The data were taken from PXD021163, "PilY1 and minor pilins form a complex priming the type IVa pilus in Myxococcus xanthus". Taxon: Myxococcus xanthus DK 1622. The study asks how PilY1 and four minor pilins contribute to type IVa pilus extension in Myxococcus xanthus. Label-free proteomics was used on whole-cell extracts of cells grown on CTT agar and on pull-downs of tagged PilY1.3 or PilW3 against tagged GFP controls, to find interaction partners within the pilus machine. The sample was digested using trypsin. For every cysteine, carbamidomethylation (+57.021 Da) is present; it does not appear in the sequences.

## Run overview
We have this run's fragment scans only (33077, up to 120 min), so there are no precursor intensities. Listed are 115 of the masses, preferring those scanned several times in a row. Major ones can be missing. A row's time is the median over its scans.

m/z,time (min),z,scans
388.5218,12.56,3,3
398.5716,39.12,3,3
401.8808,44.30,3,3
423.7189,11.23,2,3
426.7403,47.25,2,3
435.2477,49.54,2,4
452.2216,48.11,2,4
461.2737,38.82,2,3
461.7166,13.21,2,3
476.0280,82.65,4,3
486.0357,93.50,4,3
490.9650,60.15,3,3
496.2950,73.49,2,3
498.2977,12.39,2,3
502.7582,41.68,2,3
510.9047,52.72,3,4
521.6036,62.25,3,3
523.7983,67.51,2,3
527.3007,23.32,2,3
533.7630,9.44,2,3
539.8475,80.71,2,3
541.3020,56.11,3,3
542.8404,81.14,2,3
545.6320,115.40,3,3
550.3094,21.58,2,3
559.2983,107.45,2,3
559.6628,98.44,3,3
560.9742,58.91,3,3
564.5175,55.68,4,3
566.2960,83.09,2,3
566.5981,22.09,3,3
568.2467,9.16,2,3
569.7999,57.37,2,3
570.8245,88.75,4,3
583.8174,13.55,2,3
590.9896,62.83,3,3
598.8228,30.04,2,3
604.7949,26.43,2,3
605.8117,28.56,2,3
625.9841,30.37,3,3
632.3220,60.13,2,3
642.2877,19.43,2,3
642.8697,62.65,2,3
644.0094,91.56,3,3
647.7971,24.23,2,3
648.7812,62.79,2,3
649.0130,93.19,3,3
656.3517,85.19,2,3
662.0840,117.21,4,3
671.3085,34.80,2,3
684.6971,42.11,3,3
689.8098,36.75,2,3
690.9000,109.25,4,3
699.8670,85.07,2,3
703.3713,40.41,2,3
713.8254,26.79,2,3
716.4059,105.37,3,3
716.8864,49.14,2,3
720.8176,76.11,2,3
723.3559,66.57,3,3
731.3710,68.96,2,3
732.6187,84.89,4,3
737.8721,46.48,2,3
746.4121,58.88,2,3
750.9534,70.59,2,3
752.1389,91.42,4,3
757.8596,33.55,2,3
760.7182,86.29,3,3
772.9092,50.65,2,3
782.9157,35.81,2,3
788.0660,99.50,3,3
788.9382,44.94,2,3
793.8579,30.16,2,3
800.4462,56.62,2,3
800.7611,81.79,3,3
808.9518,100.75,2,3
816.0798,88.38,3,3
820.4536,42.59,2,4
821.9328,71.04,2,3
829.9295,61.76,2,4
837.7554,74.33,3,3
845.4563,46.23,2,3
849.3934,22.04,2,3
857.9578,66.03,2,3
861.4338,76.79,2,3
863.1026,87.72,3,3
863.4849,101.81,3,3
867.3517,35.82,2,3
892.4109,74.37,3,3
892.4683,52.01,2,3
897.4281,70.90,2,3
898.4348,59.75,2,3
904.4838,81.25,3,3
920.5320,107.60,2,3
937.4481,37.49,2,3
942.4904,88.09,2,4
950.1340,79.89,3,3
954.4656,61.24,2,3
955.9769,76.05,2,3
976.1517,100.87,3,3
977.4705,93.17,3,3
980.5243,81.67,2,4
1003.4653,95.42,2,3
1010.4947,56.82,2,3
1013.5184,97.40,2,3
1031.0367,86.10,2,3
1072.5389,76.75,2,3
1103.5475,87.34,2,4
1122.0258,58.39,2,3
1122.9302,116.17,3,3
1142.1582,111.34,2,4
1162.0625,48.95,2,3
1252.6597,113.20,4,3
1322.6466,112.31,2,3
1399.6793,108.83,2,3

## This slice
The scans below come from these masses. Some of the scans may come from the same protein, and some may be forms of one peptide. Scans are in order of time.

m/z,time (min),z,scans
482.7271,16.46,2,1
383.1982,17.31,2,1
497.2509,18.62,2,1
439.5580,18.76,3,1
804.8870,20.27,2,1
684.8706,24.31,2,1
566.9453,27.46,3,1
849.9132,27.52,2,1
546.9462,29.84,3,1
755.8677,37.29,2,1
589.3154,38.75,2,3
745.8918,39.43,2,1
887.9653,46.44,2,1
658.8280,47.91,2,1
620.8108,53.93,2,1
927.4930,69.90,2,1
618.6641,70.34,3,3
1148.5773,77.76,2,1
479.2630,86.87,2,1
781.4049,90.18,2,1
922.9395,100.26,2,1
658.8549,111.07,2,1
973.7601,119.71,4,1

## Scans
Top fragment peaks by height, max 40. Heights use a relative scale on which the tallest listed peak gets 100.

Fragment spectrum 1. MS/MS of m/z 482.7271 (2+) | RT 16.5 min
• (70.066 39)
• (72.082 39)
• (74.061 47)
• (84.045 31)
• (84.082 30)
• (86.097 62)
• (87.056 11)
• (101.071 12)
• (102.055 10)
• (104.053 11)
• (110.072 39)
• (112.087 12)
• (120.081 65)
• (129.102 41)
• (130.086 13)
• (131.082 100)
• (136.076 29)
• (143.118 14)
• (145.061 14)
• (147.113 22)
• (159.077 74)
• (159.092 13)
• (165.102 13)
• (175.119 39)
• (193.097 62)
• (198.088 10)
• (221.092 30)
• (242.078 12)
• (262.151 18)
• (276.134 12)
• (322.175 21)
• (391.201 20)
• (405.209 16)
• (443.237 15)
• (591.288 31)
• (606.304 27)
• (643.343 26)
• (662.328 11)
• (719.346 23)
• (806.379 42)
Fragment ions: 74.061 (immonium T), 84.045 (immonium E-H2O), 102.055 (immonium E), 112.087 (immonium R-NH3), 131.082 (a2), 159.077 (b2), 159.092 (immonium W), 175.119 (y1), 405.209 (y3), 591.288 (y4), 662.328 (y5), 719.346 (y6), 806.379 (y7)
Proposed peptide: SASGAWTER
Match confidence: 99%
Alternative assignments: nothing close

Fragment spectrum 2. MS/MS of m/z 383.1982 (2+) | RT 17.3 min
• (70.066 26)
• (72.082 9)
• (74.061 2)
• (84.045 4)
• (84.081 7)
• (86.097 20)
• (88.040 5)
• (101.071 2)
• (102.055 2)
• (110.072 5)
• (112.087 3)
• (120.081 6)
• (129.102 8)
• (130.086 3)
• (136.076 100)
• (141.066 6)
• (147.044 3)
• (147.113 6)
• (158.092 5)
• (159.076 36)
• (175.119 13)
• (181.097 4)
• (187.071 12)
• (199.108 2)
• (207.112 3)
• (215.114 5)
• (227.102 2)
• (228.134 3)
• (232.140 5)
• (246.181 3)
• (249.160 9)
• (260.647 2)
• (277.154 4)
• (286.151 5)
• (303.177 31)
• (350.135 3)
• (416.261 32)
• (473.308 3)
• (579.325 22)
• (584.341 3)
Fragment ions: 86.097 (immonium L/I), 88.040 (a1), 112.087 (immonium R-NH3), 136.076 (immonium Y), 158.092 (y1-NH3), 159.076 (a2), 175.119 (y1), 187.071 (b2), 215.114 (y2-NH3), 232.140 (y2), 249.160 (int YL-CO), 277.154 (int YL), 286.151 (y3-NH3), 303.177 (y3), 350.135 (b3), 416.261 (y4), 579.325 (y5)
Proposed peptide: DAYLAGR
Match confidence: 99%
Alternative assignments: nothing close

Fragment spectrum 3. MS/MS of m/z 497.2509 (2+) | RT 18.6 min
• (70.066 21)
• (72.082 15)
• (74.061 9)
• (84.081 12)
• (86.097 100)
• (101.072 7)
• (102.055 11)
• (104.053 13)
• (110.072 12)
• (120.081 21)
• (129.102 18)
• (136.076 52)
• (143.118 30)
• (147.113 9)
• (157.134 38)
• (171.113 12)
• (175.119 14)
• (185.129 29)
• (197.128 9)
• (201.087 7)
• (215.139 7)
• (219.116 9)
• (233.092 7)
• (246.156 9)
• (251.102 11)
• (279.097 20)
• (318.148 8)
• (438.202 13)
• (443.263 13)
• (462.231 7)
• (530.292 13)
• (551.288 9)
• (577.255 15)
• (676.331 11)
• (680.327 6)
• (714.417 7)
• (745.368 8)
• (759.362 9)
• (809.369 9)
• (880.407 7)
Fragment ions: 84.081 (immonium K-NH3), 86.097 (immonium L/I), 102.055 (immonium E), 104.053 (immonium M), 129.102 (y1-H2O), 147.113 (y1), 157.134 (a2), 185.129 (b2), 318.148 (int LGM(ox)), 438.202 (y4), 551.288 (y5), 680.327 (y6), 745.368 (y7-CH4SO), 809.369 (y7), 880.407 (y8)
Proposed peptide: LAEELGM(ox)SK
Match confidence: 99%
Alternative assignments: nothing close

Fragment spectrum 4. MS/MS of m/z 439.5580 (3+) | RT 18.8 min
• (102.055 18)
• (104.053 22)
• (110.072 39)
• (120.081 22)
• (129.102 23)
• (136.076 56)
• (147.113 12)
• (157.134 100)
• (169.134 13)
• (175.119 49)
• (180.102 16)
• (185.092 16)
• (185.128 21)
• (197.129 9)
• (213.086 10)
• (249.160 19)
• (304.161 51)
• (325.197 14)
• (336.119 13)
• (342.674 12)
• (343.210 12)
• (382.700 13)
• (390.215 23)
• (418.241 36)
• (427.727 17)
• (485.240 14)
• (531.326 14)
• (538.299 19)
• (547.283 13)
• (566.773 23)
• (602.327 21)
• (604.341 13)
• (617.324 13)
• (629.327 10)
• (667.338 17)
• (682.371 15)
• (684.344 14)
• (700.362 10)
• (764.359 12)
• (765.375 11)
Fragment ions: 102.055 (immonium E), 110.072 (immonium H), 136.076 (immonium Y), 157.134 (a2), 175.119 (y1), 185.128 (b2), 304.161 (y2), 336.119 (int YDG), 342.674 (y5²⁺), 390.215 (y6-H2O²⁺), 427.727 (y7²⁺), 485.240 (y8²⁺), 547.283 (y4), 566.773 (y9²⁺), 684.344 (y5)
Proposed peptide: AIYDGLHKDER
Match confidence: 99%
Alternative assignments: nothing close

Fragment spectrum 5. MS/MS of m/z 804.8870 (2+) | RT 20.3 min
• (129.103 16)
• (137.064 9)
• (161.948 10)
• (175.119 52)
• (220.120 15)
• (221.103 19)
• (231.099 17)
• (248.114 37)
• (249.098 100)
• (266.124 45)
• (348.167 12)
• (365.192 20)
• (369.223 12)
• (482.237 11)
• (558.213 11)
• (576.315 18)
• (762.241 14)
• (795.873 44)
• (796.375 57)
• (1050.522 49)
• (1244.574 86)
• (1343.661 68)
Fragment ions: 175.119 (y1), 248.114 (b2-H2O), 249.098 (b2-NH3), 266.124 (b2), 348.167 (b3-NH3), 365.192 (b3), 482.237 (y4), 795.873 (p-H2O²⁺), 796.375 (p-NH3²⁺), 1244.574 (y12)
Proposed peptide: QHVGSTSTSLESGYR
Match confidence: 90%
Alternative assignments: nothing close

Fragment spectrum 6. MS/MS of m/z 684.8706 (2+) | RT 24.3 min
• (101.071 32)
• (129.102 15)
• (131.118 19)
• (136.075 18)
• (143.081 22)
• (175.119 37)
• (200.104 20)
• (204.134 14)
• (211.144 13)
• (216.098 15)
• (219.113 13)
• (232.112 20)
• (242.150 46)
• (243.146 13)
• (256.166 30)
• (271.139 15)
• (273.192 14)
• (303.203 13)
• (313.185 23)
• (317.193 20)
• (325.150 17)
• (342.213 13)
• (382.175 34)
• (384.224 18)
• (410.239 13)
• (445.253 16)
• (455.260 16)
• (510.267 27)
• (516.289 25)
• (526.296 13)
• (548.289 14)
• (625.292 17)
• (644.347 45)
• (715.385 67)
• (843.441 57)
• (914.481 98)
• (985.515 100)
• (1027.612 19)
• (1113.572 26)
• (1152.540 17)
Fragment ions: 101.071 (immonium Q), 143.081 (b2), 175.119 (y1), 200.104 (int QA), 242.150 (int LQ), 256.166 (b3), 271.139 (int QAA), 313.185 (int ALQ), 317.193 (y3), 384.224 (b4), 445.253 (y4), 455.260 (b5), 516.289 (y5), 526.296 (b6), 644.347 (y6), 715.385 (y7), 843.441 (y8), 914.481 (y9), 985.515 (y10), 1113.572 (y11)
Proposed peptide: AALQAAQAQAQAAR
Match confidence: 99%
Alternative assignments: nothing close

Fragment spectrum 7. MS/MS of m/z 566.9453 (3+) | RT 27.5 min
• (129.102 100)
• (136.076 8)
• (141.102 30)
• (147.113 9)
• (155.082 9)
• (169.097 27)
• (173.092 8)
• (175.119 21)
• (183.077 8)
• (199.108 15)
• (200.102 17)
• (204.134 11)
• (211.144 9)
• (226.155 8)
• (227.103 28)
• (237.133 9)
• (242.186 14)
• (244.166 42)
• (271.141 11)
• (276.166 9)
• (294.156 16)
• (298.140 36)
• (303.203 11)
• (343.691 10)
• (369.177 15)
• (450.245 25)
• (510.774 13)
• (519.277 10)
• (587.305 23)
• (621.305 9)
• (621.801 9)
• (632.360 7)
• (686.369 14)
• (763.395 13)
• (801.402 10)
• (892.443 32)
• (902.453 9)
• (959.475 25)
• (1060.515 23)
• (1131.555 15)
Fragment ions: 141.102 (a2), 155.082 (int AT-H2O), 169.097 (b2), 173.092 (int AT), 175.119 (y1), 199.108 (int PE-CO), 200.102 (int AQ), 227.103 (int PE), 237.133 (int VH), 271.141 (int AAQ), 294.156 (y4²⁺), 298.140 (b3), 343.691 (y5²⁺), 369.177 (b4), 450.245 (y3), 587.305 (y4), 621.305 (b7-H2O), 621.801 (y11-NH3²⁺), 686.369 (y5), 801.402 (y6), 902.453 (y7), 959.475 (y8), 1060.515 (y9), 1131.555 (y10)
Proposed peptide: APEAAQATGTDVHFQR
Match confidence: 99%
Alternative assignments: nothing close
Probable second peptide in the scan: LKEMISEVGK (2+, m/z 567.32): 147.113 (y1), 204.134 (y2), 242.186 (b2), 303.203 (y3), 519.277 (y5), 632.360 (y6), 892.443 (y8)

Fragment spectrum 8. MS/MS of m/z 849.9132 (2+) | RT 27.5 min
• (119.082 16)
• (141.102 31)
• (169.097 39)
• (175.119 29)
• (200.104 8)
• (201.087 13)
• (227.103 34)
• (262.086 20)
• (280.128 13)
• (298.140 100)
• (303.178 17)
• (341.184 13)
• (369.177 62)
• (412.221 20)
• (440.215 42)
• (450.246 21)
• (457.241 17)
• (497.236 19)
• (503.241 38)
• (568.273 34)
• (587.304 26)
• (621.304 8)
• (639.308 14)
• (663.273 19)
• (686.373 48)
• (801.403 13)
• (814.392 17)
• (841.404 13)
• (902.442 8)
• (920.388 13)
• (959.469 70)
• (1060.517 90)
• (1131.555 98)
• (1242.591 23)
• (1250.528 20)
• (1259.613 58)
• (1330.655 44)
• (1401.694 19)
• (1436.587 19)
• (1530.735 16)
Same neutral mass as scan 7, in a different charge state and at about the same time. The peaks in common include scan 7's y3, y4, y5, y6, y7, y8, y9 and y10.
Fragment ions: 141.102 (a2), 169.097 (b2), 175.119 (y1), 200.104 (int AQ), 201.087 (int EA), 227.103 (int PE), 280.128 (b3-H2O), 298.140 (b3), 303.178 (y2), 341.184 (a4), 369.177 (b4), 412.221 (a5), 440.215 (b5), 450.246 (y3), 497.236 (int PEAAQ), 568.273 (b6), 587.304 (y4), 621.304 (b7-H2O), 639.308 (b7), 686.373 (y5), 801.403 (y6), 814.392 (y15²⁺), 841.404 (p-NH3²⁺), 902.442 (y7), 959.469 (y8), 1060.517 (y9), 1131.555 (y10), 1242.591 (y11-NH3), 1259.613 (y11), 1330.655 (y12), 1401.694 (y13), 1530.735 (y14)
Proposed peptide: APEAAQATGTDVHFQR
Match confidence: 99%
Alternative assignments: nothing close

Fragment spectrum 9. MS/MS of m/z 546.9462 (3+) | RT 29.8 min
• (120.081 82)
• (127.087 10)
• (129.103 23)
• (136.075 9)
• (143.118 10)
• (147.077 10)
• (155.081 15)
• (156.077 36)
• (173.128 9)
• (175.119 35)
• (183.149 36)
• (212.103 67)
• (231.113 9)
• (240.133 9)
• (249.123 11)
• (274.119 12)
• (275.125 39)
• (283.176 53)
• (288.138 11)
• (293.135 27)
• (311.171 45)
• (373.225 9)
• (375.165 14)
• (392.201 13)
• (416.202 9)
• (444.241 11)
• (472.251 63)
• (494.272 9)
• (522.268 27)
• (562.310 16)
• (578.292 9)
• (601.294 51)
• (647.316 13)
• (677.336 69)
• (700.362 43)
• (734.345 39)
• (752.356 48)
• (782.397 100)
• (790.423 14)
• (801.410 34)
Fragment ions: 136.075 (immonium Y), 156.077 (y1), 275.125 (y2-H2O), 293.135 (y2), 392.201 (y3), 416.202 (b9-H2O²⁺), 444.241 (y8²⁺), 522.268 (y10-H2O²⁺), 562.310 (y5), 578.292 (b6), 601.294 (y12-H2O²⁺), 647.316 (b7-H2O), 677.336 (y6), 734.345 (b8-H2O), 752.356 (b8), 790.423 (y7)
Proposed peptide: KAYGSASSPIDGLVHH
Match confidence: 99%
Alternative assignments: nothing close

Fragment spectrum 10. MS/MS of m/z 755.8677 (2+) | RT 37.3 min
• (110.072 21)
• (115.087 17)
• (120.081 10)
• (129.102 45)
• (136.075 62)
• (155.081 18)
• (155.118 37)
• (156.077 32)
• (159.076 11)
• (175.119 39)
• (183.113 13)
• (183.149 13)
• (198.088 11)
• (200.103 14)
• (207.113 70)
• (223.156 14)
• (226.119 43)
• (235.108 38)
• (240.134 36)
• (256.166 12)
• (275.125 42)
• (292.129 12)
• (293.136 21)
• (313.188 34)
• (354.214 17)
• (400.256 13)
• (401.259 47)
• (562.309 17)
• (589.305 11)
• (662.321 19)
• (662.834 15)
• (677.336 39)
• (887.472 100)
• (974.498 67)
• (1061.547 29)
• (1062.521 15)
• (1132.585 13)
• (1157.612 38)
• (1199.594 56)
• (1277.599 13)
Against scan 9, this peptide measures about 128.10 Da lighter. Recurring here: that scan's y1, y2, y5 and y6.
Fragment ions: 110.072 (immonium H), 136.075 (immonium Y), 156.077 (y1), 159.076 (int SA), 207.113 (a2), 235.108 (b2), 275.125 (y2-H2O), 292.129 (b3), 293.136 (y2), 562.309 (y5), 677.336 (y6), 887.472 (y8), 974.498 (y9), 1061.547 (y10), 1132.585 (y11)
Proposed peptide: AYGSASSPIDGLVHH
Match confidence: 99%
Alternative assignments: nothing close

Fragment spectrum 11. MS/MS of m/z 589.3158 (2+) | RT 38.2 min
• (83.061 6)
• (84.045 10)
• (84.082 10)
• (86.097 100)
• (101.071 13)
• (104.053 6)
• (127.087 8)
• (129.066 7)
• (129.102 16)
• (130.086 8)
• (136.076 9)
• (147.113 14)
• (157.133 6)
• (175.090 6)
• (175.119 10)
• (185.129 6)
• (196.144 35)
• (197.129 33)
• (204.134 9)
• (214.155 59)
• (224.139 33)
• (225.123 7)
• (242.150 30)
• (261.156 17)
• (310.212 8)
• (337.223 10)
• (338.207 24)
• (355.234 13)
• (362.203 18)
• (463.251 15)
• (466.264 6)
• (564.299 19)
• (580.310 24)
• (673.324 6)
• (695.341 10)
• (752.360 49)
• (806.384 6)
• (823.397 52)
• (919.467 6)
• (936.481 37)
Fragment ions: 84.045 (immonium Q-NH3), 84.082 (immonium K-NH3), 86.097 (immonium L/I), 101.071 (a1), 104.053 (immonium M), 129.066 (int AG), 129.102 (y1-H2O), 130.086 (y1-NH3), 147.113 (y1), 157.133 (int LA-CO), 185.129 (int LA), 204.134 (y2), 214.155 (a2), 224.139 (b2-H2O), 225.123 (b2-NH3), 242.150 (b2), 261.156 (y3), 337.223 (b3-H2O), 338.207 (b3-NH3), 355.234 (b3), 362.203 (y4), 463.251 (y5), 466.264 (b5-NH3), 564.299 (y6), 580.310 (p-H2O²⁺), 695.341 (y7), 752.360 (y8), 823.397 (y9), 936.481 (y10)
Proposed peptide: QLLAGMTTTGGK
Match confidence: 99%
Alternative assignments: nothing close

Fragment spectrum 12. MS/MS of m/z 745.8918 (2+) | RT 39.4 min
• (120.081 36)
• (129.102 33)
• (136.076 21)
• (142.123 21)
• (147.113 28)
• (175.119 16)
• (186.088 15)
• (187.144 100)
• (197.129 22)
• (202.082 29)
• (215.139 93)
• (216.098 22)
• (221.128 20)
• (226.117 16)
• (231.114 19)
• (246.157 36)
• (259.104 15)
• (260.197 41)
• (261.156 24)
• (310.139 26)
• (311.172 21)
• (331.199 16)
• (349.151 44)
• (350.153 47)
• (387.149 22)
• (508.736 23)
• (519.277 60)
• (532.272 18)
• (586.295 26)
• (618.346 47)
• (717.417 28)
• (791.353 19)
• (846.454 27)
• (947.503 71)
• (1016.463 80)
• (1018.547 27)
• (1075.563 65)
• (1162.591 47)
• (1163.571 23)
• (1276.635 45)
Fragment ions: 129.102 (y1-H2O), 147.113 (y1), 187.144 (a2), 197.129 (b2-H2O), 202.082 (int NS), 215.139 (b2), 216.098 (int TN), 259.104 (int NSG), 260.197 (y2), 311.172 (b3-H2O), 519.277 (y5), 618.346 (y6), 717.417 (y7), 846.454 (y8), 947.503 (y9), 1018.547 (y10), 1075.563 (y11), 1162.591 (y12), 1276.635 (y13)
Proposed peptide: LTNSGATEVVSGDLK
Match confidence: 99%
Alternative assignments: nothing close

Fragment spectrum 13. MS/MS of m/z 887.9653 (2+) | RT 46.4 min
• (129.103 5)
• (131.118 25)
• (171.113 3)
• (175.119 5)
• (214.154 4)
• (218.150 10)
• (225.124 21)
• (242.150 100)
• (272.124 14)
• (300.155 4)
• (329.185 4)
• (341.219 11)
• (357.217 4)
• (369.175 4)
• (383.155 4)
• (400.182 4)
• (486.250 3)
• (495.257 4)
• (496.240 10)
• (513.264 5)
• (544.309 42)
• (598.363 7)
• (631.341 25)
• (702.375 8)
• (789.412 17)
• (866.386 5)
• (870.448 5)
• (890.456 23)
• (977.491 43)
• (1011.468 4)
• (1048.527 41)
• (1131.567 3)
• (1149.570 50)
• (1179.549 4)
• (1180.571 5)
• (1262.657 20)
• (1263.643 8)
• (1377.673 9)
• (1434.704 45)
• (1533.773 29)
Fragment ions: 129.103 (y1-H2O), 214.154 (a2), 218.150 (y2), 225.124 (b2-NH3), 242.150 (b2), 272.124 (int VGD), 329.185 (y3-NH3), 341.219 (b3), 400.182 (int QVGD), 495.257 (b5-H2O), 496.240 (b5-NH3), 513.264 (b5), 544.309 (y5), 631.341 (y6), 702.375 (y7), 789.412 (y8), 890.456 (y9), 977.491 (y10), 1048.527 (y11), 1131.567 (y12-H2O), 1149.570 (y12), 1262.657 (y13), 1377.673 (y14), 1434.704 (y15), 1533.773 (y16)
Proposed peptide: LQVGDLTASTSASPTQAK
Match confidence: 99%
Alternative assignments: nothing close

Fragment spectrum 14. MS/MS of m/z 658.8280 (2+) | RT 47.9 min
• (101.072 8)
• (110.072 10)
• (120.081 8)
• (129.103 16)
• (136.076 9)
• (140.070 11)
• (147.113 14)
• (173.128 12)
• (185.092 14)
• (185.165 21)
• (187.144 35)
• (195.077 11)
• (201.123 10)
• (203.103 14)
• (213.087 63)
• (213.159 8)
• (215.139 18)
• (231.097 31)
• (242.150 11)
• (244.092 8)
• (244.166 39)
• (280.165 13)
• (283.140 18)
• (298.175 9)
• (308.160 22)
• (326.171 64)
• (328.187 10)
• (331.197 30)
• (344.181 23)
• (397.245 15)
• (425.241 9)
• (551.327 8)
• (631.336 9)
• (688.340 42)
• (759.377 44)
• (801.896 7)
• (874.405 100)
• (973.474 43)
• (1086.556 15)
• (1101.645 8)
Fragment ions: 129.103 (y1-H2O), 147.113 (y1), 185.092 (int SP), 185.165 (int LV-CO), 187.144 (int TL-CO), 203.103 (a2), 213.087 (b2-H2O), 213.159 (int LV), 215.139 (int TL), 231.097 (b2), 244.092 (int DAG), 244.166 (y2), 326.171 (b3-H2O), 328.187 (int LVD), 331.197 (y3), 344.181 (b3), 425.241 (b4-H2O), 688.340 (y7), 759.377 (y8), 874.405 (y9), 973.474 (y10), 1086.556 (y11)
Proposed peptide: ETLVDAGGGWSPK
Match confidence: 99%
Alternative assignments: nothing close

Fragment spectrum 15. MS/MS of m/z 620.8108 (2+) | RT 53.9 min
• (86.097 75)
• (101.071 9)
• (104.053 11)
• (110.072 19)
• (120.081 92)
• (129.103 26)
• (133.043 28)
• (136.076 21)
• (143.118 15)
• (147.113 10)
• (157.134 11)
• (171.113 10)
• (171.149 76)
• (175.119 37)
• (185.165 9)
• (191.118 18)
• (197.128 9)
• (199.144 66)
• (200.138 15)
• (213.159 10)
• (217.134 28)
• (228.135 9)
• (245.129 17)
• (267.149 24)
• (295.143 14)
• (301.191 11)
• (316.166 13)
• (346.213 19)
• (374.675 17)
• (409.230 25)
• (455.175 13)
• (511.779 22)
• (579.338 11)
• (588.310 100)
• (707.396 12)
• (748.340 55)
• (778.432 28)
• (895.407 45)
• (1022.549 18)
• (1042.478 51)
Fragment ions: 120.081 (immonium F), 133.043 (immonium C(cam)), 171.149 (a2), 175.119 (y1), 199.144 (b2), 267.149 (int FF-CO), 295.143 (int FF), 346.213 (b3), 374.675 (y7²⁺), 455.175 (int FFC), 588.310 (y6), 748.340 (y7), 895.407 (y8), 1042.478 (y9)
Proposed peptide: VVFFCPASSAR
Match confidence: 99%
Alternative assignments: nothing close
Probable second peptide in the scan: AFPFAQAVPHR (2+, m/z 620.83): 316.166 (b3), 409.230 (y3), 579.338 (y5), 707.396 (y6), 778.432 (y7), 1022.549 (y9)

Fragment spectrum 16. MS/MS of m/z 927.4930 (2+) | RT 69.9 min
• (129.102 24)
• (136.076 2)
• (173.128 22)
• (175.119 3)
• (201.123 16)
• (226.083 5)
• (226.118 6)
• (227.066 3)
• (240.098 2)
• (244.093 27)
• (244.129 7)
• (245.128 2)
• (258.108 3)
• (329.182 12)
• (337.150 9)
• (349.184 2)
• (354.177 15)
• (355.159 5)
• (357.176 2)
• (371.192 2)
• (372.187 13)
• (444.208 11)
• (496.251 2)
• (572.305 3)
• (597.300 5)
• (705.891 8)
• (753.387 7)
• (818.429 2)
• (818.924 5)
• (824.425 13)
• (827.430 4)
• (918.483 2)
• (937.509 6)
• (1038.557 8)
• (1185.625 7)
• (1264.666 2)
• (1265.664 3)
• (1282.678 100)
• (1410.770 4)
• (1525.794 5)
Fragment ions: 173.128 (a2), 175.119 (y1), 201.123 (b2), 244.093 (int QD), 244.129 (int DK), 245.128 (y2-NH3), 329.182 (b3), 349.184 (y3), 357.176 (int IQD), 372.187 (int QDK), 444.208 (b4), 496.251 (y4), 572.305 (b5), 597.300 (y5), 705.891 (y13²⁺), 753.387 (y7), 818.429 (y15-H2O²⁺), 818.924 (y15-NH3²⁺), 824.425 (y8), 827.430 (y15²⁺), 918.483 (p-H2O²⁺), 937.509 (y9), 1038.557 (y10), 1185.625 (y11), 1264.666 (y12-H2O), 1265.664 (y12-H2O+i), 1282.678 (y12), 1410.770 (y13), 1525.794 (y14)
Proposed peptide: SIQDKPFTIAGVTFSSR
Match confidence: 99%
Alternative assignments: nothing close

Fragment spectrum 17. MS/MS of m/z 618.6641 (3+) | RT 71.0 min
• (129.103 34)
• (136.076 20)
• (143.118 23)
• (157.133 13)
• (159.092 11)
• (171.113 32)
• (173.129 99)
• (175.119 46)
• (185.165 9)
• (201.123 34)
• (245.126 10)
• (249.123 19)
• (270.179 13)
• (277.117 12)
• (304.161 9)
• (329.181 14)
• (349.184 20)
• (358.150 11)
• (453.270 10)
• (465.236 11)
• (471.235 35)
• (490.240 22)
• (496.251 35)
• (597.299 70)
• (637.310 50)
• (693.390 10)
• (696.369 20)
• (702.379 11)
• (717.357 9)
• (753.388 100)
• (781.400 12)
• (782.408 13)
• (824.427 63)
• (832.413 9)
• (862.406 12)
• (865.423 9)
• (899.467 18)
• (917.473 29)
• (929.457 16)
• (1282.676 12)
The same neutral mass as scan 16, in a different charge state. Shared peaks include that scan's b3, y1, y3, y4, y5, y7, y8 and y12.
Fragment ions: 173.129 (a2), 175.119 (y1), 201.123 (b2), 245.126 (y2-NH3), 249.123 (int FT), 329.181 (b3), 349.184 (y3), 496.251 (y4), 597.299 (y5), 696.369 (y6), 753.388 (y7), 824.427 (y8), 899.467 (b8-H2O), 917.473 (b8), 1282.676 (y12)
Proposed peptide: SIQDKPFTIAGVTFSSR
Match confidence: 99%
Alternative assignments: nothing close

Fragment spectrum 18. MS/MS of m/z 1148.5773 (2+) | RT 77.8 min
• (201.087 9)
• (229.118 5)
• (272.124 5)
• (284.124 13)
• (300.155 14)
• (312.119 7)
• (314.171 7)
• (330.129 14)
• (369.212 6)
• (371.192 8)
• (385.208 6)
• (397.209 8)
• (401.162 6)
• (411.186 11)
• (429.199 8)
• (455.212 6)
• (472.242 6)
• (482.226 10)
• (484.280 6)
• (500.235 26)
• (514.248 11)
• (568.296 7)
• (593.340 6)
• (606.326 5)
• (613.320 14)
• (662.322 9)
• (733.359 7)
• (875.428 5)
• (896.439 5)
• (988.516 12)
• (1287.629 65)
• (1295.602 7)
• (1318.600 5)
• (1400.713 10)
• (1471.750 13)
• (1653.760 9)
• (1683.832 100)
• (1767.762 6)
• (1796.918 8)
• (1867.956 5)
Fragment ions: 201.087 (b2), 229.118 (int EV), 284.124 (int PDA), 300.155 (int AEV), 312.119 (b3-H2O), 330.129 (b3), 369.212 (int ALPS), 371.192 (int AEVA), 397.209 (int ALPD), 411.186 (b4-H2O), 429.199 (b4), 472.242 (a5), 482.226 (b5-H2O), 500.235 (b5), 613.320 (b6), 662.322 (y7), 733.359 (y8), 875.428 (y10), 896.439 (b9), 988.516 (y11), 1287.629 (y14), 1400.713 (y15), 1471.750 (y16), 1683.832 (y18), 1796.918 (y19), 1867.956 (y20)
Proposed peptide: EAEVALPDALPSDLAAAGGANSTR
Match confidence: 99%
Alternative assignments: nothing close

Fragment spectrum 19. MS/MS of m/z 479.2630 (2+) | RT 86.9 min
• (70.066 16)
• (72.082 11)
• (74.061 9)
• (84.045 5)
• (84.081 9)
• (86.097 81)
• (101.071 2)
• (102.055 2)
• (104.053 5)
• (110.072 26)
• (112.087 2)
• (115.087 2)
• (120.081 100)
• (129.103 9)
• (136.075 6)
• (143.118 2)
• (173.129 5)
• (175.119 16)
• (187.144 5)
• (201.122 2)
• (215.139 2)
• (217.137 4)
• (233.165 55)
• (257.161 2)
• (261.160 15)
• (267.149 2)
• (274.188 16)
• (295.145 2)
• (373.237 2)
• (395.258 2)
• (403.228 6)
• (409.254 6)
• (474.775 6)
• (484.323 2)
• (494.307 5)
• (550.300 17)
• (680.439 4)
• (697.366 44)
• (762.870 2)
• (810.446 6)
Fragment ions: 72.082 (immonium V), 84.045 (immonium E-H2O), 86.097 (immonium L/I), 102.055 (immonium E), 112.087 (immonium R-NH3), 120.081 (immonium F), 175.119 (y1), 233.165 (a2), 257.161 (y2-NH3), 261.160 (b2), 267.149 (int FF-CO), 274.188 (y2), 295.145 (int FF), 403.228 (y3), 550.300 (y4), 697.366 (y5), 810.446 (y6)
Proposed peptide: FLFFEVR
Match confidence: 99%
Alternative assignments: nothing close

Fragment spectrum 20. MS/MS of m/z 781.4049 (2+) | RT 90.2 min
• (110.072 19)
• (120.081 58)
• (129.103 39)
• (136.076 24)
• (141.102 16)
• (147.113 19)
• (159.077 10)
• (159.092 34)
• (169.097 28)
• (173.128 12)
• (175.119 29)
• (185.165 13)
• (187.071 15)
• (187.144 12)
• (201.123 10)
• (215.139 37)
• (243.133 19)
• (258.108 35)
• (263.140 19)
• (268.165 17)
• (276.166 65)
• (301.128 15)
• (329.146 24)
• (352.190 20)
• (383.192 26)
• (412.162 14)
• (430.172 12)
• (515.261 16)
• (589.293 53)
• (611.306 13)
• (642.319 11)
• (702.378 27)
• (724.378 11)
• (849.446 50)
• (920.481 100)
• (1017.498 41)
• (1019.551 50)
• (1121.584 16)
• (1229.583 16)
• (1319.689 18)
Fragment ions: 120.081 (immonium F), 159.077 (int EG-CO), 159.092 (immonium W), 175.119 (y1), 187.071 (int EG), 215.139 (a2), 243.133 (b2), 276.166 (y2), 301.128 (int GGW), 430.172 (int EGGW), 589.293 (y5), 642.319 (b6), 702.378 (y6), 849.446 (y7), 920.481 (y8), 1019.551 (y9)
Proposed peptide: LEGGWVAFLPTDTR
Match confidence: 99%
Alternative assignments: nothing close

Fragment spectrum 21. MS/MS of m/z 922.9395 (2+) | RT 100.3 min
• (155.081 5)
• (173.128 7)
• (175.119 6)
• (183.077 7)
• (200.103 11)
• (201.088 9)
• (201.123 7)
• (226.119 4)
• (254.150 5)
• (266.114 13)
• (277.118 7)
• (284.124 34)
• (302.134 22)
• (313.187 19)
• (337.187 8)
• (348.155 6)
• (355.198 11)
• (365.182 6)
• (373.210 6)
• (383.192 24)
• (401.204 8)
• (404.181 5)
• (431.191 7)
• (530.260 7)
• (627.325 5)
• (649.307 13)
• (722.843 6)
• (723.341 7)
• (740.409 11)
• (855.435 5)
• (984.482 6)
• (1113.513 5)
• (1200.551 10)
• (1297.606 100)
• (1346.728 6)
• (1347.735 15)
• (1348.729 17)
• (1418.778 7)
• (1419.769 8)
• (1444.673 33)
Fragment ions: 173.128 (int TV-CO), 175.119 (y1), 183.077 (b2-H2O), 201.088 (b2), 201.123 (int TV), 284.124 (b3-H2O), 302.134 (b3), 373.210 (a4), 383.192 (b4-H2O), 401.204 (b4), 530.260 (b5-H2O), 627.325 (y5), 649.307 (y11²⁺), 722.843 (y12²⁺), 723.341 (y12²⁺+i), 740.409 (y6), 855.435 (y7), 984.482 (y8), 1113.513 (y9), 1200.551 (y10), 1297.606 (y11), 1444.673 (y12)
Proposed peptide: EATVFPSEEDLFSAFR
Match confidence: 99%
Alternative assignments: nothing close

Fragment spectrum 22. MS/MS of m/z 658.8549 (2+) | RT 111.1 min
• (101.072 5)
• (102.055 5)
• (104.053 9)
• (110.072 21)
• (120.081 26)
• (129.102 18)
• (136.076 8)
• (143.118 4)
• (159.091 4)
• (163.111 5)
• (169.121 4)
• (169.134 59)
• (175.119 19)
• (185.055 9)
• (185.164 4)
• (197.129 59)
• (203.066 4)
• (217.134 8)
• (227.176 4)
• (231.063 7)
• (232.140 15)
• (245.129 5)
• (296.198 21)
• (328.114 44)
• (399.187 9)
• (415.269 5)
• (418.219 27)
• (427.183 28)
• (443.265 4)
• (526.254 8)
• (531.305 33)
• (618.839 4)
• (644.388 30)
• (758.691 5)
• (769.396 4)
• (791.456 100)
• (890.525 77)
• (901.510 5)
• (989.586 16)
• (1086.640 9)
Fragment ions: 120.081 (immonium F), 159.091 (immonium W), 169.134 (int PV-CO), 175.119 (y1), 197.129 (int PV), 203.066 (a2), 227.176 (int LL), 231.063 (b2), 232.140 (y2), 296.198 (int PVV), 328.114 (b3), 399.187 (a4), 418.219 (y3), 427.183 (b4), 443.265 (int PVVF), 526.254 (b5), 531.305 (y4), 644.388 (y5), 791.456 (y6), 890.525 (y7), 989.586 (y8), 1086.640 (y9)
Proposed peptide: DDPVVFLLWGR
Match confidence: 99%
Alternative assignments: nothing close

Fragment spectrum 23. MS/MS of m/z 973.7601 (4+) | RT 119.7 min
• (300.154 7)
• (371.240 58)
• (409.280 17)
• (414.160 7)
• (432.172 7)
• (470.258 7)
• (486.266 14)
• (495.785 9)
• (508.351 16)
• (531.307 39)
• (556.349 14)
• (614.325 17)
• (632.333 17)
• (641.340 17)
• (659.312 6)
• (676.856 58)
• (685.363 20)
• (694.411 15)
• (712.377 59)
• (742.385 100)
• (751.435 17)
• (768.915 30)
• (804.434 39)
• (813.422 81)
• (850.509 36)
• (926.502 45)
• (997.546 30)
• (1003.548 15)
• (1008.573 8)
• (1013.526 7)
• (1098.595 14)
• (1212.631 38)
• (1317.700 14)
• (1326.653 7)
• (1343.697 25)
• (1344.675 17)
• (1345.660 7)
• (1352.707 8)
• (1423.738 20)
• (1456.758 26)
Fragment ions: 300.154 (int ELG), 371.240 (y3), 409.280 (b4), 486.266 (y4), 508.351 (b5), 614.325 (y5), 685.363 (y6), 694.411 (b7), 742.385 (y7), 751.435 (b8), 813.422 (y8), 850.509 (b9), 926.502 (y9), 997.546 (y10), 1008.573 (b11), 1098.595 (y11), 1212.631 (y12), 1326.653 (y13-NH3), 1352.707 (b15), 1423.738 (b16), 1456.758 (y14)
Proposed peptide: VPVIVDAGVGTASDAAIAMELGVEAVLMNTAIAGAQDPVR
Match confidence: 99%
Alternative assignments: nothing close

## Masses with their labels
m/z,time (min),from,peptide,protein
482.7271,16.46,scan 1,SASGAWTER,Lipoprotein (Q1DCM4)
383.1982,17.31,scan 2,DAYLAGR,thiG
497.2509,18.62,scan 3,LAEELGM(ox)SK,thiG
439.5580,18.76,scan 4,AIYDGLHKDER,Uncharacterized protein (Q1D7I3)
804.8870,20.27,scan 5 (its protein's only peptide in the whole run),QHVGSTSTSLESGYR,"Glycosyl transferase, group 2 family protein (Q1DDH5) (rests on one peptide)"
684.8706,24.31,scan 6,AALQAAQAQAQAAR,"Heavy metal efflux transporter, RND family, MFP subunit (Q1DDM8)"
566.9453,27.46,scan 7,APEAAQATGTDVHFQR,Lipoprotein (Q1DCM4)
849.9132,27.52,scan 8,APEAAQATGTDVHFQR,Lipoprotein (Q1DCM4)
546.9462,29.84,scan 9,KAYGSASSPIDGLVHH,thiG
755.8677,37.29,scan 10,AYGSASSPIDGLVHH,thiG
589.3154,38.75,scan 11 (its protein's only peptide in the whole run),QLLAGMTTTGGK,Uncharacterized protein (Q1DC49) (rests on one peptide)
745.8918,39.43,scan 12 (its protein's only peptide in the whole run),LTNSGATEVVSGDLK,Uncharacterized protein (Q1DBU5) (rests on one peptide)
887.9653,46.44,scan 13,LQVGDLTASTSASPTQAK,ImpG/VasA (Q1D301)
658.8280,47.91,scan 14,ETLVDAGGGWSPK,Lipoprotein (Q1DCM4)
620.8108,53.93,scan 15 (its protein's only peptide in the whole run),VVFFCPASSAR,Uncharacterized protein (Q1D2H3) (rests on one peptide)
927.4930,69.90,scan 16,SIQDKPFTIAGVTFSSR,thiG
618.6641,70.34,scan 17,SIQDKPFTIAGVTFSSR,thiG
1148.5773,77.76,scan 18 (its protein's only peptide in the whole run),EAEVALPDALPSDLAAAGGANSTR,ccmC (rests on one peptide)
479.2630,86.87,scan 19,FLFFEVR,ImpG/VasA (Q1D301)
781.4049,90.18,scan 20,LEGGWVAFLPTDTR,"Heavy metal efflux transporter, RND family, MFP subunit (Q1DDM8)"
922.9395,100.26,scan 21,EATVFPSEEDLFSAFR,ung
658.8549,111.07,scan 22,DDPVVFLLWGR,ung
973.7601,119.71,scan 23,VPVIVDAGVGTASDAAIAMELGVEAVLMNTAIAGAQDPVR,thiG

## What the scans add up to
- Scans 1, 7, 8 and 14: 3 peptides of Lipoprotein (MXAN_1342, Q1DCM4). These scans cover residues 151-159, 261-276 and 405-417 of its 448 residues.
- Scans 2, 3, 9, 10, 16, 17 and 23: 6 peptides of Thiazole synthase (thiG, Q1D7A6). These scans cover residues 2-18, 91-99, 183-222, 236-242 and 246-261 of its 261 residues.
- Scans 6 and 20: 2 peptides of Heavy metal efflux transporter, RND family, MFP subunit (MXAN_0984, Q1DDM8). These scans cover residues 129-142 and 331-344 of its 399 residues.
- Scans 13 and 19: 2 peptides of ImpG/VasA (MXAN_4811, Q1D301). These scans cover residues 246-252 and 415-432 of its 583 residues.
- Scans 21 and 22: 2 peptides of Uracil-DNA glycosylase (ung, Q1DE97). These scans cover residues 36-51 and 157-167 of its 225 residues.